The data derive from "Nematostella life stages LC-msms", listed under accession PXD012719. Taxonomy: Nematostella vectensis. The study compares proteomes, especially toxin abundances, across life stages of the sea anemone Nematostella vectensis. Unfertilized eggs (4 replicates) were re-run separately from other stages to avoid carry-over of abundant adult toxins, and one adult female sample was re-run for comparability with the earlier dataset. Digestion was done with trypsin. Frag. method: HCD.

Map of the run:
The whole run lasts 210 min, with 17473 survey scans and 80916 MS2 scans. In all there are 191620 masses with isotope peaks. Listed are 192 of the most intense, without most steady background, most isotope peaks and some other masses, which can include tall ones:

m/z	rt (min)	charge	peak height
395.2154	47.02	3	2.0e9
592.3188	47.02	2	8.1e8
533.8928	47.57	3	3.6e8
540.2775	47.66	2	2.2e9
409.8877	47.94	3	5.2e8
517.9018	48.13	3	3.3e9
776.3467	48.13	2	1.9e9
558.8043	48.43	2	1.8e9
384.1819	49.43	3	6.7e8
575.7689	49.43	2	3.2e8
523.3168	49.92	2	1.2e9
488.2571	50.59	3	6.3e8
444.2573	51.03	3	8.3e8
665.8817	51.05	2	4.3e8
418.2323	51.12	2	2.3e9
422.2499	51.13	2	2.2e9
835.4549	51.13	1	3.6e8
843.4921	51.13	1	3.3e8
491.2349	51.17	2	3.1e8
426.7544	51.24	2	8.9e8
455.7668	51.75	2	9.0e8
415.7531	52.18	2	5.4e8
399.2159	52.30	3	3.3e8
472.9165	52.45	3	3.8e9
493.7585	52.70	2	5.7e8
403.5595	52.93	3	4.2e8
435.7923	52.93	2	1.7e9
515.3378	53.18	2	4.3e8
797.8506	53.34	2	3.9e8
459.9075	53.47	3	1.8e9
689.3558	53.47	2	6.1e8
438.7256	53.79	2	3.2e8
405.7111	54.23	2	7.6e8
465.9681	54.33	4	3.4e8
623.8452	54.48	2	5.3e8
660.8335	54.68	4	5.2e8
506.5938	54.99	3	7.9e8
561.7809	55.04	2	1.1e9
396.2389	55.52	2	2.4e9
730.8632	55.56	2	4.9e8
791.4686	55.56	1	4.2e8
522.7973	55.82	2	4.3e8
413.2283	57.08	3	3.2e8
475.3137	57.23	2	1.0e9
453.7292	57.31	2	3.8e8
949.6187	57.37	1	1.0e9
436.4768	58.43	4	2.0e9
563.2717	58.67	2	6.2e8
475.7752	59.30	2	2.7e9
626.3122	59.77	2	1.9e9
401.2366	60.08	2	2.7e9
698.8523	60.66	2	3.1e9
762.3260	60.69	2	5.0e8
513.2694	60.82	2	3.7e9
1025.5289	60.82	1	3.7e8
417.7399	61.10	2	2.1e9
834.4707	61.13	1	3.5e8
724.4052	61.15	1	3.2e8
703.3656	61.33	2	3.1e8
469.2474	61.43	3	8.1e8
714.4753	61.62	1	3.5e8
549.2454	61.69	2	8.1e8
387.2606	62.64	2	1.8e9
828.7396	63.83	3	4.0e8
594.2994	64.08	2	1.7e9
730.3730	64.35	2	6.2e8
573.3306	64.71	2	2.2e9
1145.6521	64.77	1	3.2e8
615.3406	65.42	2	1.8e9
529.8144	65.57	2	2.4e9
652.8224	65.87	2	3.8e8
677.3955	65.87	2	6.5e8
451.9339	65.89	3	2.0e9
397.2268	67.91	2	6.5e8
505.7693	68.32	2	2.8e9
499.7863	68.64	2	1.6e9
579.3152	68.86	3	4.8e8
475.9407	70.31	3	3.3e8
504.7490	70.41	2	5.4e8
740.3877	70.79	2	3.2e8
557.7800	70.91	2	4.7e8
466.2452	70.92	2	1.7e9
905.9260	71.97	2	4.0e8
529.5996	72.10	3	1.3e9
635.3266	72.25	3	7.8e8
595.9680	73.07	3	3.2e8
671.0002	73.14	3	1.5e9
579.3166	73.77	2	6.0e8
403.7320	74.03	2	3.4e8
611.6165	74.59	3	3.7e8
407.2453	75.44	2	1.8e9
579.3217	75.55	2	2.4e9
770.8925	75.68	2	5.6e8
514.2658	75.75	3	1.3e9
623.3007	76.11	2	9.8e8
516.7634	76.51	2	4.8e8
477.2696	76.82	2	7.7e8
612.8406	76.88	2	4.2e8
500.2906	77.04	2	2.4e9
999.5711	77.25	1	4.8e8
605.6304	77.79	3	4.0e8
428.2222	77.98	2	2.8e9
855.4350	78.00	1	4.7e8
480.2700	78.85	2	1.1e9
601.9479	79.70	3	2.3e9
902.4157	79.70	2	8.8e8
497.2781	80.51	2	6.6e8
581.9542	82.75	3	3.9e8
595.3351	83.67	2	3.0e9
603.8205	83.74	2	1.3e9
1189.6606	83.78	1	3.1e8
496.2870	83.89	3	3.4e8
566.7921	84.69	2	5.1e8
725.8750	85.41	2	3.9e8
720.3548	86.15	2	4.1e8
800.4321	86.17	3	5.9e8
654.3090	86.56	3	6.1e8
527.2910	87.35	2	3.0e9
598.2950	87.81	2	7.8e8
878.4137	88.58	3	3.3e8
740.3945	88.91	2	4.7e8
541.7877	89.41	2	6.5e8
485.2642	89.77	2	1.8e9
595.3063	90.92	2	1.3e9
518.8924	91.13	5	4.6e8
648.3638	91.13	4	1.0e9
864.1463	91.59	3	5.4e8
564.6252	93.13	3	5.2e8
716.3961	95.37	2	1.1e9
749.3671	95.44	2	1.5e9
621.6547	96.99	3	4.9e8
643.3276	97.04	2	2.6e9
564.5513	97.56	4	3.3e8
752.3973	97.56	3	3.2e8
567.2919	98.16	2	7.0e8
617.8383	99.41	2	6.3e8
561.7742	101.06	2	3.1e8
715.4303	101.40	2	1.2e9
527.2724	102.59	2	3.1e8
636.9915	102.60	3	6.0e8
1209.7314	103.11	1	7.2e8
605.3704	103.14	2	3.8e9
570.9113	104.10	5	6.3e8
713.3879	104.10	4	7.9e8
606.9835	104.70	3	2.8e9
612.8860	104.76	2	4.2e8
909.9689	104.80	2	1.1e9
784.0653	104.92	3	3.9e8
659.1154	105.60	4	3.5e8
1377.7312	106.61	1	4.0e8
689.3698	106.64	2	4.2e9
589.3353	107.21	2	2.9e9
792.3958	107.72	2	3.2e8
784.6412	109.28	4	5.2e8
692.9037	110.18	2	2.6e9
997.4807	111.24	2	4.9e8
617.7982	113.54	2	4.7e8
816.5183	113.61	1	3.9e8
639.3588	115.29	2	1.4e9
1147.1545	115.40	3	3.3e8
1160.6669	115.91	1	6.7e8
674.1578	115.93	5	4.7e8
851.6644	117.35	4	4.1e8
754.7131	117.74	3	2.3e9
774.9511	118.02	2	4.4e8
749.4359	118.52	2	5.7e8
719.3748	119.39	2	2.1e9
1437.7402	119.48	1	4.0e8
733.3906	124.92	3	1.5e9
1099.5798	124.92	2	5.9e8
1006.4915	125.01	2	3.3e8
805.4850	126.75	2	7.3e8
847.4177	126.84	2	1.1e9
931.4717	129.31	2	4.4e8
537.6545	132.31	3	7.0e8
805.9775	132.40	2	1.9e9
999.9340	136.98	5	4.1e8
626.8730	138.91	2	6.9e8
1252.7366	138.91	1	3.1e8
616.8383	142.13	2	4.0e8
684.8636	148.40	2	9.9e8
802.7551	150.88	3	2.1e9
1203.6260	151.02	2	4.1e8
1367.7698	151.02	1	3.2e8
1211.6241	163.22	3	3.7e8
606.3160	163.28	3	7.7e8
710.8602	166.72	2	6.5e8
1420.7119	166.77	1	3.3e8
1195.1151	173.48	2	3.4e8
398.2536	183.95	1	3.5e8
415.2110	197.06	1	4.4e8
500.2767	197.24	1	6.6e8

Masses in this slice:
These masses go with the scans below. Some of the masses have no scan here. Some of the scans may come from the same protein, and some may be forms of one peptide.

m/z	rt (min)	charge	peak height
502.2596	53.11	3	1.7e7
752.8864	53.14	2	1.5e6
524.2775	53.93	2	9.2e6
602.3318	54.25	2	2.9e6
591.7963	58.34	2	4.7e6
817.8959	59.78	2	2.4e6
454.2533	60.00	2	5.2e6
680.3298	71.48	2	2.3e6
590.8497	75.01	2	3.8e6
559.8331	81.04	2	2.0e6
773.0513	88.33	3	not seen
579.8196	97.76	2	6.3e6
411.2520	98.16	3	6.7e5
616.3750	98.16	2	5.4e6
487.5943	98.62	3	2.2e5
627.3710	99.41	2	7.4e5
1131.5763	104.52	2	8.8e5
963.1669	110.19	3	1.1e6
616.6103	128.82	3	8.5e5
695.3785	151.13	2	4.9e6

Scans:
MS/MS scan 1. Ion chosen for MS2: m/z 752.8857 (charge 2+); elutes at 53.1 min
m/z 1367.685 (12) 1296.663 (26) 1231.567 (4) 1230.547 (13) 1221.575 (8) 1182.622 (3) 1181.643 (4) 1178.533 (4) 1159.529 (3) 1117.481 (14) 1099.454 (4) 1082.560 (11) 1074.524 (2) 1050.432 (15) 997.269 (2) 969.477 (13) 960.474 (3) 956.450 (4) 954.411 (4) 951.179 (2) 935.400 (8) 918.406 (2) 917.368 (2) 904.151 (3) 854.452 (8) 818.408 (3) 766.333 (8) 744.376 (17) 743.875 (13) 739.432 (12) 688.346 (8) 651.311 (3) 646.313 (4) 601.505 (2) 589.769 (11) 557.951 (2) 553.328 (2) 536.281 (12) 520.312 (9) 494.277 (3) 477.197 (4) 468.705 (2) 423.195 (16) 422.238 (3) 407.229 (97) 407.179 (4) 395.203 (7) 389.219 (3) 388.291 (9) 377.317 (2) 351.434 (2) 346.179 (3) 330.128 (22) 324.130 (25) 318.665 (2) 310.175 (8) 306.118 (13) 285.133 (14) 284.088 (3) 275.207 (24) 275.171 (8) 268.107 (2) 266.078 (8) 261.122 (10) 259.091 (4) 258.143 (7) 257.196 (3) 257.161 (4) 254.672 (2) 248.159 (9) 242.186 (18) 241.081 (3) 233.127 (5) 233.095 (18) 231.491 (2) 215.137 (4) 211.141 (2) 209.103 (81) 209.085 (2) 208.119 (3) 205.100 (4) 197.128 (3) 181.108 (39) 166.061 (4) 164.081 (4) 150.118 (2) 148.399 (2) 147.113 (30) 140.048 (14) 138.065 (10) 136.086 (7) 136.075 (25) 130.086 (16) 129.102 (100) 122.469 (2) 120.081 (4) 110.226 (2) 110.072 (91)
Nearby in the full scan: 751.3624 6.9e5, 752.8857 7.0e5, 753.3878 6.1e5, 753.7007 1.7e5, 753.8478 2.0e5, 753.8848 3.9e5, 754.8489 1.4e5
Peak assignments: y1 +K (147.113), y2 +K (275.207), y3 +L (388.291), y6 +TSY (739.432), y7 +D (854.452), y8 +D (969.477), y9 +I (1082.560), y10 +V (1181.643), y11 +D (1296.663), y12 +A (1367.685), b2 +HA (209.103), b3 +D (324.130), b4 +V (423.195), b5 +I (536.281), b6 +D (651.311), b7 +D (766.333), b9 +TS (954.411), b10 +Y (1117.481), b11 +L (1230.547), y1-H2O (129.102), y1-NH3 (130.086), y2-H2O (257.196), b3-H2O (306.118), b9-H2O(2+) (468.705), b10-H2O (1099.454), a2 (181.108), a4 (395.203), p-H2O(2+) (743.875), p-NH3(2+) (744.376), internal-LK (242.186), immonium H (110.072), immonium Y (136.075)
Proposed sequence: HADVIDDTSYLKK - 0.99

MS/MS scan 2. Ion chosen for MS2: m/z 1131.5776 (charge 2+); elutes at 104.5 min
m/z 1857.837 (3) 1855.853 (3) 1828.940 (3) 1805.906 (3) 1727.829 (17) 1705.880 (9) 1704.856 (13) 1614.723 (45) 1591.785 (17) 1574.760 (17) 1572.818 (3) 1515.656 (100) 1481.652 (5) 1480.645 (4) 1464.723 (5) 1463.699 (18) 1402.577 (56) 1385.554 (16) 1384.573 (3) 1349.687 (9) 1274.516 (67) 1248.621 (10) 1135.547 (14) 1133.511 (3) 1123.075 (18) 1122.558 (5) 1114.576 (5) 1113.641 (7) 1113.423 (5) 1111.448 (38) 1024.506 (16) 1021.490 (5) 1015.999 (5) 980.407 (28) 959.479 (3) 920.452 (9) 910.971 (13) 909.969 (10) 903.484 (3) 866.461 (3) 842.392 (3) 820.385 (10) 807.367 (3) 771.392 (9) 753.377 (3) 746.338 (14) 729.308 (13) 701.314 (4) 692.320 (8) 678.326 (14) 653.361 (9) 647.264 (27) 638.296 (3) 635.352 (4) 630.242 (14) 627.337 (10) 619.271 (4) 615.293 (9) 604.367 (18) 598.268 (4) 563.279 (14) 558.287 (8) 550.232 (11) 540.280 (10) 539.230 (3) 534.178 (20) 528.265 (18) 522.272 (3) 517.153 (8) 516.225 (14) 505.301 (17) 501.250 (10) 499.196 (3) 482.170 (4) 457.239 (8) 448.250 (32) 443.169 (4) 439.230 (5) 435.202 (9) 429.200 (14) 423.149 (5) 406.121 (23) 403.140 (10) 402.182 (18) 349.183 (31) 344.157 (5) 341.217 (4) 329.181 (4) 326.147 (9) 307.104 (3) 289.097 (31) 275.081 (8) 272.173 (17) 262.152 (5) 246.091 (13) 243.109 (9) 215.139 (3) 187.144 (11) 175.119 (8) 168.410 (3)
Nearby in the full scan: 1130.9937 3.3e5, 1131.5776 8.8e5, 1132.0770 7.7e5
Peak assignments: y3 +C[Carbamidomethyl]QK (435.202), y4 +D (550.232), y5 +K (678.326), y6 +E (807.367), y7 +L (920.452), y8 +T (1021.490), y9 +N (1135.547), y10 +L (1248.621), y11 +T (1349.687), y12 +N (1463.699), y13 +Q (1591.785), y14 +I (1704.856), y15 +T (1805.906), y17(2+) +NQ (1024.506), b2 +TI (215.139), b3 +N (329.181), b4 +Q (457.239), b5 +T (558.287), y13-NH3 (1574.760), y17-NH3(2+) (1015.999), b4-H2O (439.230), b5-H2O (540.280), b6-H2O (653.361), a2 (187.144), p-H2O(2+) (1122.558), p-NH3(2+) (1123.075), internal-NQT-H2O (326.147), internal-NQT (344.157)
Proposed sequence: TINQTIQNTLNTLEKDC[Carbamidomethyl]QK - 0.99

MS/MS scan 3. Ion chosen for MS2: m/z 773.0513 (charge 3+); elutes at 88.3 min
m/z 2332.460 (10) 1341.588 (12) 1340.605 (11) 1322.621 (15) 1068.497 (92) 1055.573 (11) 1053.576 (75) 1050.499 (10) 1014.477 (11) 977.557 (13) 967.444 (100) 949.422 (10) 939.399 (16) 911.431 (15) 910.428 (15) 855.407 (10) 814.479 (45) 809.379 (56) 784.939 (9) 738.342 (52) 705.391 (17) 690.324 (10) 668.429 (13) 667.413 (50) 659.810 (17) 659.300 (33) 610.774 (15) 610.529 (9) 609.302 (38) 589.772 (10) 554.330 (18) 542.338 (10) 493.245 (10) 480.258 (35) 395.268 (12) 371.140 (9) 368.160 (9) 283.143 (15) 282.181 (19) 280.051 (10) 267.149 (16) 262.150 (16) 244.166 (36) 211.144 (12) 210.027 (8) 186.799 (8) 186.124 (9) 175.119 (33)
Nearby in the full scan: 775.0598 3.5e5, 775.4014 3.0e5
Peak assignments: y1 +R (175.119), y2 +S (262.150), y4 +FA (480.258), y5 +E (609.302), y6 +E (738.342), y7 +A (809.379), y8 +T (910.428), y9 +G (967.444), y10 +T (1068.497), y13 +GSQ (1340.605), b6 (554.330), b7 +I (667.413), b8 +F (814.479), b9 +Y (977.557), y11-H2O(2+) (589.772), internal-GK (186.124), internal-PL (211.144), internal-PLA (282.181), internal-FYG (368.160), internal-PLAI (395.268), internal-PLAIF (542.338), y8 iso1 (911.431)
Proposed sequence: SGKPLAIFYGSQTGTAEEFASR - 0.99

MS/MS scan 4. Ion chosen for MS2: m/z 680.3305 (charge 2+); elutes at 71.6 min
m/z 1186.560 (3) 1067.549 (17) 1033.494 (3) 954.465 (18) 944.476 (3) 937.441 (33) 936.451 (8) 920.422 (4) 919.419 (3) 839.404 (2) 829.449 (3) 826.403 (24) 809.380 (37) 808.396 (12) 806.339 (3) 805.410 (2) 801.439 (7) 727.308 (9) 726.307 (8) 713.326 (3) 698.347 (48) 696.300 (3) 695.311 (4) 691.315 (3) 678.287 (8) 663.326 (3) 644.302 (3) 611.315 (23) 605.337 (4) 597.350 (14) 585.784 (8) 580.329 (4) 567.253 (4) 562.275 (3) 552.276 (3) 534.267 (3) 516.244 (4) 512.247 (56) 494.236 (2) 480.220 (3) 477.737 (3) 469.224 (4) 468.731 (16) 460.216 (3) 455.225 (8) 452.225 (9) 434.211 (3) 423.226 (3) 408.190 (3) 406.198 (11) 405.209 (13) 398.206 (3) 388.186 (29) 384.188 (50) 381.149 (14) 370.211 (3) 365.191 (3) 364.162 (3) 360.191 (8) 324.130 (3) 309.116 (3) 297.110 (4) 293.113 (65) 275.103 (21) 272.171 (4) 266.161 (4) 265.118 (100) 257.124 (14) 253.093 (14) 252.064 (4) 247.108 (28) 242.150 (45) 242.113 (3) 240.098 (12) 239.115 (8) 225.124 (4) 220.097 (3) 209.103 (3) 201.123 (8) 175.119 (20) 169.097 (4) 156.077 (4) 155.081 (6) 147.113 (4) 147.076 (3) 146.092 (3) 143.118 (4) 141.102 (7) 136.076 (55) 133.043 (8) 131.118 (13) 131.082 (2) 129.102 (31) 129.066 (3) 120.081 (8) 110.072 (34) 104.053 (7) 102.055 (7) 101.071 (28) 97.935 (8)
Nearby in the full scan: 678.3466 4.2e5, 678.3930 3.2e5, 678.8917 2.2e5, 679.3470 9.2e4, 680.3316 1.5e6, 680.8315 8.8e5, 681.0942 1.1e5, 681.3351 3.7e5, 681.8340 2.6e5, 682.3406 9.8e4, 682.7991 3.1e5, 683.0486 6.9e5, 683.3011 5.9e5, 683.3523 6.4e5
Peak assignments: y3 +HDL (384.188), y4 +A (455.225), y5 +G (512.247), y6 +V (611.315), y7 +S (698.347), y8 +Q (826.403), y9 +Q (954.465), y9(2+) (477.737), y10 +L (1067.549), b2 +EY (293.113), b3 +L (406.198), y5-H2O (494.236), y8-H2O (808.396), y8-NH3 (809.380), y9-H2O (936.451), y9-NH3 (937.441), y9-H2O(2+) (468.731), y9-NH3(2+) (469.224), b2-H2O (275.103), b3-H2O (388.186), b4-H2O (516.244), b5-H2O (644.302), a1 (102.055), a2 (265.118), internal-GA (129.066), internal-AH (209.103), internal-LQ (242.150), internal-HD (253.093), internal-QQ (257.124), internal-AHD (324.130), internal-VGAH (365.191), internal-LQQ (370.211), internal-GAHD (381.149), immonium Q (101.071), immonium H (110.072), immonium Y (136.076)
Proposed sequence: EYLQQSVGAHDL - 0.99

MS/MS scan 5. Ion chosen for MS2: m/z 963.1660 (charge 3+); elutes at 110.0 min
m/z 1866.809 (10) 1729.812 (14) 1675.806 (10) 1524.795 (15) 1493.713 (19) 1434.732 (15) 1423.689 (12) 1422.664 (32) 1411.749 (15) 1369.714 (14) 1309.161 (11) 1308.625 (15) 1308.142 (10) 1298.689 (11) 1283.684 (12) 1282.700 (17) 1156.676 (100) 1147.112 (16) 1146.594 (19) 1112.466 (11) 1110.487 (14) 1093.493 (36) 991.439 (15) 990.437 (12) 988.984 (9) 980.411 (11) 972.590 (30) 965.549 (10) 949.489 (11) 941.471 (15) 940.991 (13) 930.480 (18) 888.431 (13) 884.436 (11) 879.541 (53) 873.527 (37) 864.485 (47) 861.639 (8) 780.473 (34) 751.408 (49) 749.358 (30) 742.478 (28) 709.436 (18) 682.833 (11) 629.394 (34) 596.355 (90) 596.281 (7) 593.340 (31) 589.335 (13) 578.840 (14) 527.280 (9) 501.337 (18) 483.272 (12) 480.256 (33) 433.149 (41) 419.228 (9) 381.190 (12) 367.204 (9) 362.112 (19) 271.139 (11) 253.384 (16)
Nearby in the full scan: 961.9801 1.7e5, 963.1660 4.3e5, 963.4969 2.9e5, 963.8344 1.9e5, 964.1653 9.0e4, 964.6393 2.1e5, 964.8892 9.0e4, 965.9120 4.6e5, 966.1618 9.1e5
Peak assignments: -
Proposed sequence: unidentified

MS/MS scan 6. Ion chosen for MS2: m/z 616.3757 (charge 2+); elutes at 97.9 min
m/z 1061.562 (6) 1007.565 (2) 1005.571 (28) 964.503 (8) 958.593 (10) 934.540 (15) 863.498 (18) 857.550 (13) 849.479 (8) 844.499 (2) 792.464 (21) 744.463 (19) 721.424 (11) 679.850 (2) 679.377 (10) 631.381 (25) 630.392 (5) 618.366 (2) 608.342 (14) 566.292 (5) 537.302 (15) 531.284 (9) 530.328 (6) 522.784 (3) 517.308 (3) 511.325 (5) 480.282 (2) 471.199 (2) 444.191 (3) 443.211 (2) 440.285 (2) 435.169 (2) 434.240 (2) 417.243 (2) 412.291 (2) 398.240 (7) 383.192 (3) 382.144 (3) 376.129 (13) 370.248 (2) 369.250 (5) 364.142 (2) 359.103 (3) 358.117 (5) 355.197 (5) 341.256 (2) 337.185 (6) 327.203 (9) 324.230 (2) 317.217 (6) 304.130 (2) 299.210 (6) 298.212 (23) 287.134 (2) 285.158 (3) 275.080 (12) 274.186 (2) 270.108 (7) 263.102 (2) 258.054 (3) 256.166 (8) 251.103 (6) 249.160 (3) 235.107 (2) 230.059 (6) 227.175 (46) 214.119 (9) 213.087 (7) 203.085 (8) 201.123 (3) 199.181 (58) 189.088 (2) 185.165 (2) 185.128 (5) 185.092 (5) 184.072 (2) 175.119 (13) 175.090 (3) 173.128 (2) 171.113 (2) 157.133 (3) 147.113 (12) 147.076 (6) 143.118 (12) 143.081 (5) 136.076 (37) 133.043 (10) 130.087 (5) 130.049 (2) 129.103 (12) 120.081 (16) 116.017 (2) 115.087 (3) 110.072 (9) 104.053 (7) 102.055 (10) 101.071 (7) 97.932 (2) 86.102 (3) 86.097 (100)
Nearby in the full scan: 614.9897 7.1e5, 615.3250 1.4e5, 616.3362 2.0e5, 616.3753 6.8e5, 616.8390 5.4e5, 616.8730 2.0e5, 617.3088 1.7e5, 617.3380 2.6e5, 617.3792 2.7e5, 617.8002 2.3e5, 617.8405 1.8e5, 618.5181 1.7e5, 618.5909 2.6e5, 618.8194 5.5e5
Peak assignments: y1 +K (147.113), y3 +GI (317.217), y4 +Y (480.282), y5 +G (537.302), y6 +A (608.342), y7 +L (721.424), y8 +A (792.464), y9 +A (863.498), y10 +A (934.540), y11 +A (1005.571), b2 +LL (227.175), b3 +A (298.212), b4 +A (369.250), b5 +A (440.285), b6 +A (511.325), y1-H2O (129.103), y1-NH3 (130.087), y3-H2O (299.210), a2 (199.181), a4 (341.256), a5 (412.291), internal-AA-CO (115.087), internal-AA (143.081), internal-GI-CO (143.118), internal-LA-CO (157.133), internal-GI (171.113), internal-LA (185.128), internal-AAA (214.119), internal-LAA (256.166), internal-AAAA (285.158), internal-LAAA (327.203), immonium L/I (86.097), immonium Y (136.076)
Proposed sequence: LLAAAALAGYGIK - 0.99

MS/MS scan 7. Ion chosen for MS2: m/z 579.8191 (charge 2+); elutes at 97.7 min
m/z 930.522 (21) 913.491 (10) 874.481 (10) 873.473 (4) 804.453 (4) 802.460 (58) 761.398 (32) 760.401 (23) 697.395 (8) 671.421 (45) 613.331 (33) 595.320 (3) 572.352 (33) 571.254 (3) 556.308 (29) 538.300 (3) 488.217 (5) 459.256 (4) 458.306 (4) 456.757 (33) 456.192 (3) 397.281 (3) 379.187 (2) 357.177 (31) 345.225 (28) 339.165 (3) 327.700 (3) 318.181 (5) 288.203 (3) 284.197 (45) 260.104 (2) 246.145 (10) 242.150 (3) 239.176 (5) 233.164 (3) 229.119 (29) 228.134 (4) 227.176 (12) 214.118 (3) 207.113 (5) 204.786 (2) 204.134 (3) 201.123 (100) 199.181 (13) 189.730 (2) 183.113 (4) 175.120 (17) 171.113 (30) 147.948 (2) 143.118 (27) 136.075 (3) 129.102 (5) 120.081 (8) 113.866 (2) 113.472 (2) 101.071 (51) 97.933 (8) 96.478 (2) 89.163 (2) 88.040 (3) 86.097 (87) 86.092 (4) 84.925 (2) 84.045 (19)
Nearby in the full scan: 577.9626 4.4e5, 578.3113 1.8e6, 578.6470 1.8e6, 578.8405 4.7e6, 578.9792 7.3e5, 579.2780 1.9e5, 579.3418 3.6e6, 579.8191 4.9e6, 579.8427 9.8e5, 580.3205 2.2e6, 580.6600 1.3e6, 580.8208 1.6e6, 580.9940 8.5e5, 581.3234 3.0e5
Peak assignments: y1 +R (175.120), y2 +L (288.203), y3 +G (345.225), y4 +I (458.306), y5 +N (572.352), y6 +V (671.421), y7 +M (802.460), y8 +Q (930.522), b2 +DL (229.119), b3 +Q (357.177), b4 +M (488.217), y6-NH3(2+) (327.700), y8-NH3 (913.491), b3-H2O (339.165), a1 (88.040), a2 (201.123), internal-IG-CO (143.118), internal-IG (171.113), internal-VN (214.118), internal-NI (228.134), internal-LQ (242.150), internal-QM (260.104), internal-IGL (284.197), immonium Q-NH3 (84.045), immonium L/I (86.097), immonium Q (101.071)
Proposed sequence: DLQMVNIGLR - 0.99

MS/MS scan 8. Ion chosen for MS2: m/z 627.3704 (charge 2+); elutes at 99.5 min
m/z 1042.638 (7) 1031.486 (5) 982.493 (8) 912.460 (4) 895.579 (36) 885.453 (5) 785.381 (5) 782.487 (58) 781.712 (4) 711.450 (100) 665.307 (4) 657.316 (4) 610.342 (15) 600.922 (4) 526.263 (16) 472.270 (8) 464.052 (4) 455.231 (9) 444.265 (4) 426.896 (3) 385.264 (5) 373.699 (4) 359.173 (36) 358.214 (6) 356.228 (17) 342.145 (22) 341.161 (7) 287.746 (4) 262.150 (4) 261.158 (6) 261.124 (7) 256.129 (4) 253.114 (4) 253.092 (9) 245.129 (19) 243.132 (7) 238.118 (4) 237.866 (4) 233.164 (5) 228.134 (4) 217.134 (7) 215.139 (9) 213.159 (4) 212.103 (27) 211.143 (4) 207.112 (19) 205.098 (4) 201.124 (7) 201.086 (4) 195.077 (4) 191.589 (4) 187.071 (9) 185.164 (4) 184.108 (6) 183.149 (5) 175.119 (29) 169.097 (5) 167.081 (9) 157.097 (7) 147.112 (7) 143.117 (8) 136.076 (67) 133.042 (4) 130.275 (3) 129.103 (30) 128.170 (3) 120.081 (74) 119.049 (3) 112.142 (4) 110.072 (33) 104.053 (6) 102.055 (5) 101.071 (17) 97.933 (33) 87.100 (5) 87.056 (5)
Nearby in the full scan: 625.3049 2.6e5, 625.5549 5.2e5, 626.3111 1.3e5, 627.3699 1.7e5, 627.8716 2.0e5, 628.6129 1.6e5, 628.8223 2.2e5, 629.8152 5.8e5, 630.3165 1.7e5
Peak assignments: y1 +R (175.119), y6 (711.450), y6(2+) (356.228), y7 +A (782.487), y8 +L (895.579), y9 +F (1042.638), b2 +NP (212.103), b3 +F (359.173), b2-NH3 (195.077), b3-H2O (341.161), b3-NH3 (342.145), b4-NH3 (455.231), b5-NH3 (526.263), a1 (87.056), a2 (184.108), internal-AP (169.097), internal-PI-CO (183.149), internal-IV-CO (185.164), internal-PI (211.143), internal-IV (213.159), internal-PF-CO (217.134), internal-IN (228.134), internal-FL-CO (233.164), internal-PF (245.129), internal-FL (261.158), internal-PFL (358.214), immonium F (120.081)
Proposed sequence: NPFLAPIVINR - 0.99

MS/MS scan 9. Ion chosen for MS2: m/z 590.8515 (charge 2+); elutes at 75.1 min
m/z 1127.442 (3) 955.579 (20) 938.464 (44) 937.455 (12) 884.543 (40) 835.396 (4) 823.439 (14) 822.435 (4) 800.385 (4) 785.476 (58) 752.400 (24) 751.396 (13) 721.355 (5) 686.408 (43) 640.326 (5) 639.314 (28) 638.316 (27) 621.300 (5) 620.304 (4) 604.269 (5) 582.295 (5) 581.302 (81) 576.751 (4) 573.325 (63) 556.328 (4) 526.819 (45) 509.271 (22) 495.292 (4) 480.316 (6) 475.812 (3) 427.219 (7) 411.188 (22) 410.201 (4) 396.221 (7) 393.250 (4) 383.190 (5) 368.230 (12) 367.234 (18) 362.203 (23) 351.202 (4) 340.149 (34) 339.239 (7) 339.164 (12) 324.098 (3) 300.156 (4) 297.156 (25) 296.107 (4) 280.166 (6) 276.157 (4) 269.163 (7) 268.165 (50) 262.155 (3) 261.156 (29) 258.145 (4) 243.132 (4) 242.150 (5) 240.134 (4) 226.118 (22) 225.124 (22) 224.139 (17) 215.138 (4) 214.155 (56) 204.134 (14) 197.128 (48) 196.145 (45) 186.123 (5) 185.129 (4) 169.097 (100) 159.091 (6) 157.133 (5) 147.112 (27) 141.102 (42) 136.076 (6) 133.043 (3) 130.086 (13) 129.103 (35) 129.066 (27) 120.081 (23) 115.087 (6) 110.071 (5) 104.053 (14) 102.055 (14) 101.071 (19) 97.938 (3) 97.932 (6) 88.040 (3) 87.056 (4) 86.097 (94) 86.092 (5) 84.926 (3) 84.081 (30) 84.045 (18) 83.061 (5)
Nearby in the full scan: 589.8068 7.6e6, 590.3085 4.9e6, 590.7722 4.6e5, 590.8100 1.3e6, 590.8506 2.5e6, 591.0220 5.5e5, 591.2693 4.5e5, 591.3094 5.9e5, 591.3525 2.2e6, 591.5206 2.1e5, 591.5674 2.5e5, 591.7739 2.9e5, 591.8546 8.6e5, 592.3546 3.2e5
Peak assignments: y1 +K (147.112), y2 +E (276.157), y5 +PTV (573.325), y6 +L (686.408), y7 +V (785.476), y8 +V (884.543), y9 +A (955.579), y10(2+) +P (526.819), b2 +GA (129.066), b3 +P (226.118), b4 +A (297.156), b5 +V (396.221), b6 +V (495.292), y1-H2O (129.103), y1-NH3 (130.086), y2-H2O (258.145), a2 (101.071), a4 (269.163), a5 (368.230), internal-APA (240.134), internal-PAV (268.165), internal-PAVV (367.234), internal-PTVE (427.219), internal-PAVVL (480.316), immonium E-H2O (84.045), immonium K-NH3 (84.081), immonium L/I (86.097), immonium E (102.055)
Proposed sequence: GAPAVVLPTVEK - 0.99
Probably co-isolated: QIDAIEFTGGK, 2+, precursor 589.81. Ions: y2 (204.134), b2 (242.150), y3 (261.156), y4 (362.203), y5 (509.271), y6 (638.316), y7 (751.396), y8 (822.435), y9 (937.455)

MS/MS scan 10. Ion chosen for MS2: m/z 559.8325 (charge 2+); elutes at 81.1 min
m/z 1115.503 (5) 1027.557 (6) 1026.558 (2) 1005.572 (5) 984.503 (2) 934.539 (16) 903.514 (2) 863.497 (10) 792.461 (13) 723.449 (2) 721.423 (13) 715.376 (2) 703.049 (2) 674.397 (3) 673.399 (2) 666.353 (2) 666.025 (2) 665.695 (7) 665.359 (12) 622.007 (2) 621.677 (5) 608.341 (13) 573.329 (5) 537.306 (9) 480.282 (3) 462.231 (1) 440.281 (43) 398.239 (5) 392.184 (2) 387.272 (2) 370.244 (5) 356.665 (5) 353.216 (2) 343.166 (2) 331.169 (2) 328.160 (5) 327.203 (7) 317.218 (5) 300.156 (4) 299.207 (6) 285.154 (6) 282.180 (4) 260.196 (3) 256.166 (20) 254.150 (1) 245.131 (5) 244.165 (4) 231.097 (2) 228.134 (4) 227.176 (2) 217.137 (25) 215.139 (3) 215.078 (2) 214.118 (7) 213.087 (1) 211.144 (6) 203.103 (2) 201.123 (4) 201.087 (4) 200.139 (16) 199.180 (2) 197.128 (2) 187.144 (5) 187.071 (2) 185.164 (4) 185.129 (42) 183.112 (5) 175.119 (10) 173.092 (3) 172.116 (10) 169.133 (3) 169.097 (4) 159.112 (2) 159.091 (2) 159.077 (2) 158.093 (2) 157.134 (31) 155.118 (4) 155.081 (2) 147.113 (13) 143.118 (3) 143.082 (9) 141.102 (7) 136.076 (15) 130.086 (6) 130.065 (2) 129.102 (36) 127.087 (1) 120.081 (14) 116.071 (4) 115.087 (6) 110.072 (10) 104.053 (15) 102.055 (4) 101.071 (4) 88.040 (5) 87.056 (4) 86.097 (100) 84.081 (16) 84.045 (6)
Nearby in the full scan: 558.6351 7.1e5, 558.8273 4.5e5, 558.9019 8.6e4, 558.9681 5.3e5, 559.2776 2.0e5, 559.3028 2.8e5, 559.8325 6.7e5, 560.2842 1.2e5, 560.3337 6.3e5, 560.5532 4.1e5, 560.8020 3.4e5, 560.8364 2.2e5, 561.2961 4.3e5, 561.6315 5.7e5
Relative to scan 6, the neutral mass is about 113.09 Da lighter. The peaks in common include that scan's y4, y5, y6, y7, y8, y9, y10 and y11. Shifted by that mass: scan 6's b3 to 185.129 (b2 here), b4 to 256.166 (b3 here), b5 to 327.203 (b4 here), b6 to 398.239 (b5 here).
Peak assignments: y1 +K (147.113), y2 +I (260.196), y3 +G (317.218), y4 +Y (480.282), y5 +G (537.306), y6 +A (608.341), y7 +L (721.423), y8 +A (792.461), y9 +A (863.497), y10 +A (934.539), y11 +A (1005.572), b2 +LA (185.129), b3 +A (256.166), b4 +A (327.203), b5 +A (398.239), y1-H2O (129.102), y1-NH3 (130.086), y3-H2O (299.207), a2 (157.134), a5 (370.244), internal-AA-CO (115.087), internal-AA (143.082), internal-AAA (214.118), internal-AAAA (285.154), immonium K-NH3 (84.081), immonium L/I (86.097), immonium Y (136.076)
Proposed sequence: LAAAALAGYGIK - 0.99

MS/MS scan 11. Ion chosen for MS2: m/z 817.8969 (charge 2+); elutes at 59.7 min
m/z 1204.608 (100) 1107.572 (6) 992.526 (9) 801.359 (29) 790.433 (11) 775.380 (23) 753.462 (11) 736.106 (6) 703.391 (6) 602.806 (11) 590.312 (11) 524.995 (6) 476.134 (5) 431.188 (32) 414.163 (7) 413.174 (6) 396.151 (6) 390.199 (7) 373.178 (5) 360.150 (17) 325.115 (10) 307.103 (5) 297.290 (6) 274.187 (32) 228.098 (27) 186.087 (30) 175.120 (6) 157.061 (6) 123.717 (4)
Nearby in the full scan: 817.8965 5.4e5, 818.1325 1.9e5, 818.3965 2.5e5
Peak assignments: y3 +NEK (390.199), y5 +SL (590.312), y6 +L (703.391), y7 +S (790.433), y9 +TT (992.526), y11 +PD (1204.608), y11(2+) (602.806), b4 (360.150), b5 +A (431.188), y3-NH3 (373.178), b2-H2O (157.061), b3-H2O (228.098), b5-H2O (413.174), b5-NH3 (414.163), internal-AN (186.087)
Proposed sequence: SSANAPDTTSLSLNEK - 0.99

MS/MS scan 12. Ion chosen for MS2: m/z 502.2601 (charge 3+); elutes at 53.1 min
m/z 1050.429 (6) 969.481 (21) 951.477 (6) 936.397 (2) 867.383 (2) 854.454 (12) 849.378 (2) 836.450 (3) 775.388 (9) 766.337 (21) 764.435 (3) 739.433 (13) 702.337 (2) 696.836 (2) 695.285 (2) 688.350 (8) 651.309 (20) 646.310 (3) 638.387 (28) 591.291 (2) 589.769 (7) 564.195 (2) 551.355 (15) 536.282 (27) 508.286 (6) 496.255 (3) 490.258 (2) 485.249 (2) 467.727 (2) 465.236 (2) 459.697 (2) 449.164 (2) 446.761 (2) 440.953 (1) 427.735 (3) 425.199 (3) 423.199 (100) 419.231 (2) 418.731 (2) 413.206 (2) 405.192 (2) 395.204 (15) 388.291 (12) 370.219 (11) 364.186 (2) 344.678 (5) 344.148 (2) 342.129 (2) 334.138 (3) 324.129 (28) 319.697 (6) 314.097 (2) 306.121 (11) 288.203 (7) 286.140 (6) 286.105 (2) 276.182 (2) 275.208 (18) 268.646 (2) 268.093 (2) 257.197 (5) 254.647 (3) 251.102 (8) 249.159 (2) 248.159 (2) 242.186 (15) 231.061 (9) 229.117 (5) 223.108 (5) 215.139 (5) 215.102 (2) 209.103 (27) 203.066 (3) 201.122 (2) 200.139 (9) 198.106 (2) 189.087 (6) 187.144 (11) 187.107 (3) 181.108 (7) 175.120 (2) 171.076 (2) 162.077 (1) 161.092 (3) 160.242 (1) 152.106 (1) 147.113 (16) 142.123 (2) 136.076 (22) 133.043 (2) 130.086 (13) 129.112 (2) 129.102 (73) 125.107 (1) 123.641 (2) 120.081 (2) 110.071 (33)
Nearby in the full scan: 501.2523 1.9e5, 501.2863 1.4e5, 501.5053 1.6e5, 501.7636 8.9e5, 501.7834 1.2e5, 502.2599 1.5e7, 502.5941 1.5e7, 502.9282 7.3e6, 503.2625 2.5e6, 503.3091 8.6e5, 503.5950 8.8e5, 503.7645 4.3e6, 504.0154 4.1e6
Same neutral mass as scan 1, at another charge and at about the same time. Shared peaks include that scan's b6, b7, y1, y2, y3, y6, y7 and y8.
Peak assignments: y1 +K (147.113), y2 +K (275.208), y3 +L (388.291), y4 +Y (551.355), y4(2+) (276.182), y5 +S (638.387), y5(2+) (319.697), y6 +T (739.433), y6(2+) (370.219), y7 +D (854.454), y7(2+) (427.735), y8 +D (969.481), y8(2+) (485.249), b2 +HA (209.103), b3 +D (324.129), b4 +V (423.199), b5 +I (536.282), b5(2+) (268.646), b6 +D (651.309), b7 +D (766.337), b8 +T (867.383), y1-H2O (129.102), y1-NH3 (130.086), y2-H2O (257.197), y7-H2O (836.450), y7-H2O(2+) (418.731), y8-H2O (951.477), b3-H2O (306.121), b4-H2O (405.192), b8-H2O (849.378), b9-H2O (936.397), a2 (181.108), a4 (395.204), a5 (508.286), p-H2O(3+) (496.255), internal-TS-CO (161.092), internal-TS-H2O (171.076), internal-DV-CO (187.107), internal-TS (189.087), internal-ID-CO (201.122), internal-DD-CO (203.066), internal-DV (215.102), internal-SY-CO (223.108), internal-ID (229.117), internal-DD (231.061), internal-LK (242.186), internal-SY (251.102), internal-ADV (286.140), internal-IDD (344.148), internal-SYL (364.186), internal-TSYL (465.236), immonium H (110.071), immonium Y (136.076)
Proposed sequence: HADVIDDTSYLKK - 0.99

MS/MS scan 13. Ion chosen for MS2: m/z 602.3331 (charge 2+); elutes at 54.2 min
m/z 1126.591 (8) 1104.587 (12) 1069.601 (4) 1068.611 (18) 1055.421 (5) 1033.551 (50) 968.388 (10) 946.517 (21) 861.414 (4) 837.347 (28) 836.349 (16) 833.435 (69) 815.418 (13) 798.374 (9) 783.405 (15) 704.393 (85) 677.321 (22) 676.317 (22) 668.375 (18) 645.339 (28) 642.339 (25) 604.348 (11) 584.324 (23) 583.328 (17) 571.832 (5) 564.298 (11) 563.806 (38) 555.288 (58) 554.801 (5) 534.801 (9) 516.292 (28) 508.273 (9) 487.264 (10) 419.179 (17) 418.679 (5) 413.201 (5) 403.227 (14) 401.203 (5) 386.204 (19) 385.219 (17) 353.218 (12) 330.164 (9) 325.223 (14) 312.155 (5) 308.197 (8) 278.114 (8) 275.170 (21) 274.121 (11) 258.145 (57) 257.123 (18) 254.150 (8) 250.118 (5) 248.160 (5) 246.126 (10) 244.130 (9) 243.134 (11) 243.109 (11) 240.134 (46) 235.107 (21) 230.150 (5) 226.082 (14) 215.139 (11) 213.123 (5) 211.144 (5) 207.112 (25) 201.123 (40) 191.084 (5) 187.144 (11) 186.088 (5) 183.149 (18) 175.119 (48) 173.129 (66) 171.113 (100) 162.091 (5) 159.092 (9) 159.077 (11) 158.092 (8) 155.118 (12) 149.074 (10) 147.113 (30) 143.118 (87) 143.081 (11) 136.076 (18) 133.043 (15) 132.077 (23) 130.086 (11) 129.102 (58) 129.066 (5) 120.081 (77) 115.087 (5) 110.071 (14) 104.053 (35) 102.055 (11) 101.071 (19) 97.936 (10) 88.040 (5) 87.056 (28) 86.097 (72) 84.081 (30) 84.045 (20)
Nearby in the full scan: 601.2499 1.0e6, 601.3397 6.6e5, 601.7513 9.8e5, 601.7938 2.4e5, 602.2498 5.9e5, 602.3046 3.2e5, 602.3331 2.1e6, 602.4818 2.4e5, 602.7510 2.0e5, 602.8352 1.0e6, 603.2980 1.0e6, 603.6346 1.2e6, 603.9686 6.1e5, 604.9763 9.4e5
Peak assignments: y1 +K (147.113), y2 +Q (275.170), y3 +Q (403.227), y6 +TSI (704.393), y7 +E (833.435), y8 +L (946.517), y9 +S (1033.551), y10 +A (1104.587), b2 +VA (171.113), b3 +S (258.145), y1-H2O (129.102), y1-NH3 (130.086), y3-H2O (385.219), y3-NH3 (386.204), y7-H2O (815.418), y9-H2O(2+) (508.273), b3-H2O (240.134), b4-H2O (353.218), a2 (143.118), a3 (230.150), internal-SLE-H2O (312.155), internal-SLE (330.164), internal-ASLE (401.203), immonium E-H2O (84.045), immonium K-NH3 (84.081), immonium L/I (86.097), immonium Q (101.071), immonium E (102.055)
Proposed sequence: VASLETSIQQK - 0.99

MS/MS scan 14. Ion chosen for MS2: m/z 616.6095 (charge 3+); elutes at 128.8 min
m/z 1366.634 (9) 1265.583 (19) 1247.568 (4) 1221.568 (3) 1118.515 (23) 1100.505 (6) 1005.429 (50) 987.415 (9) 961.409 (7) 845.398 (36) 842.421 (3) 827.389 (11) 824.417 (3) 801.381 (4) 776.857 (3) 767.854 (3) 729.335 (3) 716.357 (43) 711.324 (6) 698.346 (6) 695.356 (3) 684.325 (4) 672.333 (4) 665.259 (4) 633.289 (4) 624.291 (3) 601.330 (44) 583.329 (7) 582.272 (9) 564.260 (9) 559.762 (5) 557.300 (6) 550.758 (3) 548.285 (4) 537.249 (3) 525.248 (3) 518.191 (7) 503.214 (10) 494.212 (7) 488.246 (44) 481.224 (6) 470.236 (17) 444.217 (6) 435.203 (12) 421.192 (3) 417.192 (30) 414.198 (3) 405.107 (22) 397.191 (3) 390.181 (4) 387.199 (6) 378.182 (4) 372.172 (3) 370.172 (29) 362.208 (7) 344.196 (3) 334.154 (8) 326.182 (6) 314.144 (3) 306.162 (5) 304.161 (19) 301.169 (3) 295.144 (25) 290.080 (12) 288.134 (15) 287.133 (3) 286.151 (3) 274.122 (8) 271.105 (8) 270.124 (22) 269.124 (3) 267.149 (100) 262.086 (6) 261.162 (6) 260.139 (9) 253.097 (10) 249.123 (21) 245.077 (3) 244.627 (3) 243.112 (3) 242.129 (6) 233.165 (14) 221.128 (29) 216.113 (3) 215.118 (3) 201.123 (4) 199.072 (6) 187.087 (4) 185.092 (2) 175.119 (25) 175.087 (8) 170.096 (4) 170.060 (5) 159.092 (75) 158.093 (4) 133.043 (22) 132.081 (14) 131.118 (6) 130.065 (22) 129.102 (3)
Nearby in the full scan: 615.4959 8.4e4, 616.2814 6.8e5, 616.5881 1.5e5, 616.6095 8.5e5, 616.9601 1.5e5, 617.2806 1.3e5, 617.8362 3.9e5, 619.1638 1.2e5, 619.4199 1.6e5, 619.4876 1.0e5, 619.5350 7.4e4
Peak assignments: y1 +R (175.119), y2 +E (304.161), y5 +NSQ (633.289), b5(2+) (286.151), b9 (987.415), b9(2+) (494.212), b10 +I (1100.505), b10(2+) (550.758), y1-NH3 (158.093), y2-NH3 (287.133)
Proposed sequence: DKNGRDDEGIDNSQER - 0.55

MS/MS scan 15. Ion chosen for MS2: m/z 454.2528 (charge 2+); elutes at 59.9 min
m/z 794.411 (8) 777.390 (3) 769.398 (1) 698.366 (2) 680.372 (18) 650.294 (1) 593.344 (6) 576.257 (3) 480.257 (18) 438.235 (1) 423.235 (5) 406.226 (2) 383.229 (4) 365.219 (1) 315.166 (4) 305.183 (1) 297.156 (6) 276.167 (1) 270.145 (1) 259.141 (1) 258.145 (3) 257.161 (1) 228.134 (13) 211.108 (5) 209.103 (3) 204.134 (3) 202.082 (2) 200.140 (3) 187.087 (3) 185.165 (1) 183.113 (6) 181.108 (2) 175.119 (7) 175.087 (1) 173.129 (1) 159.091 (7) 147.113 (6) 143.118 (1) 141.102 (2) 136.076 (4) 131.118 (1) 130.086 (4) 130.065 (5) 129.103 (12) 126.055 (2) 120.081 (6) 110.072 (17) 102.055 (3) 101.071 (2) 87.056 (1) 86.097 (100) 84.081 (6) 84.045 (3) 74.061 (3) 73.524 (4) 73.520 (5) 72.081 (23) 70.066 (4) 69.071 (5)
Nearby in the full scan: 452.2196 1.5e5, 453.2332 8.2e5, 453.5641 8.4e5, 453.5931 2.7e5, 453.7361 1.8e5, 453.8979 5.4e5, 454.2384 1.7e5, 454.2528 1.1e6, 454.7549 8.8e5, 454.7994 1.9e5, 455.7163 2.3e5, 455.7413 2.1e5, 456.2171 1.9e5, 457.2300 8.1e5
Peak assignments: y1 +R (175.119), y2 +T (276.167), y3 +F (423.235), y4 +G (480.257), y5 +L (593.344), y6 +S (680.372), y7 +N (794.411), b2 +IN (228.134), b3 +S (315.166), y2-NH3 (259.141), y7-NH3 (777.390), b2-NH3 (211.108), b3-H2O (297.156), a2 (200.140), internal-NS (202.082), internal-SLG (258.145), immonium T (74.061), immonium L/I (86.097), immonium N (87.056), immonium F (120.081)
Proposed sequence: INSLGFTR - 0.99

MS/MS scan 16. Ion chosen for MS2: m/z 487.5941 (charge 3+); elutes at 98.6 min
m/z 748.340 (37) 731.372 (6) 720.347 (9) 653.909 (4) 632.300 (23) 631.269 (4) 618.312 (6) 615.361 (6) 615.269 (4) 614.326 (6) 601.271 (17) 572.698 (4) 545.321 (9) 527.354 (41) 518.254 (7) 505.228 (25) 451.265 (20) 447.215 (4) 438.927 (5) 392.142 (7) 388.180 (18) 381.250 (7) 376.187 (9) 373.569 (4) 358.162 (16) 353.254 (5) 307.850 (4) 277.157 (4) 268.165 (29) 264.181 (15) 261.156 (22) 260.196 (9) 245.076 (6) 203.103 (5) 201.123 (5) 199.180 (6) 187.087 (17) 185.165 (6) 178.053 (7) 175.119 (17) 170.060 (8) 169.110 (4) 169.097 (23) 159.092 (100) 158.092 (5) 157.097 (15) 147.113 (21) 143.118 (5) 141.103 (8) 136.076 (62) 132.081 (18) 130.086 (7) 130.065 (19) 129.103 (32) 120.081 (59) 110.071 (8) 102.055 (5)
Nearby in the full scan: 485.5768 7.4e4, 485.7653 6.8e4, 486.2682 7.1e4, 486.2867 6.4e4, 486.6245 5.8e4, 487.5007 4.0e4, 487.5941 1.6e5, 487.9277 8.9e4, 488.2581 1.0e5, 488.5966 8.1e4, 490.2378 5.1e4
Peak assignments: y1 +K (147.113), y2 +L (260.196), y5 +PAV (527.354), y5(2+) (264.181), b4 (601.271), b5 +F (748.340), y1-H2O (129.103), y1-NH3 (130.086), a5 (720.347), internal-PAV (268.165), internal-PAVL (381.250), immonium E (102.055), immonium F (120.081), immonium W (159.092)
Proposed sequence: WREEFWPAVLK - 0.99

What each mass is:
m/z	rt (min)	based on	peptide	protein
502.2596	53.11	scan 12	HADVIDDTSYLKK	Prohibitin (A7S1L7)
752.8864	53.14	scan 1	HADVIDDTSYLKK	Prohibitin (A7S1L7)
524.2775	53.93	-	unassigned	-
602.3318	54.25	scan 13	VASLETSIQQK	Transforming acidic coiled-coil-containing protein C-terminal domain-containing protein (A7S0Q7)
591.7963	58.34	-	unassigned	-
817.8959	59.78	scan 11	SSANAPDTTSLSLNEK	Dynamin N-terminal domain-containing protein (A7SJH7)
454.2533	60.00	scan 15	INSLGFTR	Cytochrome b-c1 complex subunit Rieske, mitochondrial (A7SI73)
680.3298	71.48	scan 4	EYLQQSVGAHDL	Dynamin N-terminal domain-containing protein (A7SJH7)
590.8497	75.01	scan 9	GAPAVVLPTVEK	Cytochrome b-c1 complex subunit Rieske, mitochondrial (A7SI73)
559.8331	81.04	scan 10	LAAAALAGYGIK	Prohibitin (A7S1L7)
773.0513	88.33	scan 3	SGKPLAIFYGSQTGTAEEFASR	NADPH--cytochrome P450 reductase (A7SA55)
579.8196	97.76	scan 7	DLQMVNIGLR	Prohibitin (A7S1L7)
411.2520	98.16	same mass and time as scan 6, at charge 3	LLAAAALAGYGIK	Prohibitin (A7S1L7)
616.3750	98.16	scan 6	LLAAAALAGYGIK	Prohibitin (A7S1L7)
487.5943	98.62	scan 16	WREEFWPAVLK	NADPH--cytochrome P450 reductase (A7SA55)
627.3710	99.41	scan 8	NPFLAPIVINR	NADPH--cytochrome P450 reductase (A7SA55)
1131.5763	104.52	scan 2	TINQTIQNTLNTLEKDC[Carbamidomethyl]QK	Dynamin N-terminal domain-containing protein (A7SJH7)
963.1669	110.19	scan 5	unassigned	-
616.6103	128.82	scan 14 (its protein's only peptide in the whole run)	DKNGRDDEGIDNSQER (uncertain)	Spermatogenesis-associated protein 1 C-terminal domain-containing protein (A7RQN1), if the peptide is right (rests on one peptide)
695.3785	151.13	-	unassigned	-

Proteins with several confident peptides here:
- Scans 1, 6, 7, 10 and 12: 4 peptides of Prohibitin (NEMVEDRAFT_v1g242223, A7S1L7). These scans cover residues 25-37, 97-106 and 283-295 of its 297 residues.
- Scans 2, 4 and 11: 3 peptides of Dynamin N-terminal domain-containing protein (NEMVEDRAFT_v1g171246, A7SJH7). These scans cover residues 8-23, 277-295 and 437-448 of its 448 residues.
- Scans 3, 8 and 16: 3 peptides of NADPH--cytochrome P450 reductase (NEMVEDRAFT_v1g187451, A7SA55). These scans cover residues 68-89, 211-221 and 277-287 of its 668 residues.
- Scans 9 and 15: 2 peptides of Cytochrome b-c1 complex subunit Rieske, mitochondrial (NEMVEDRAFT_v1g212662, A7SI73). These scans cover residues 6-13 and 28-39 of its 260 residues.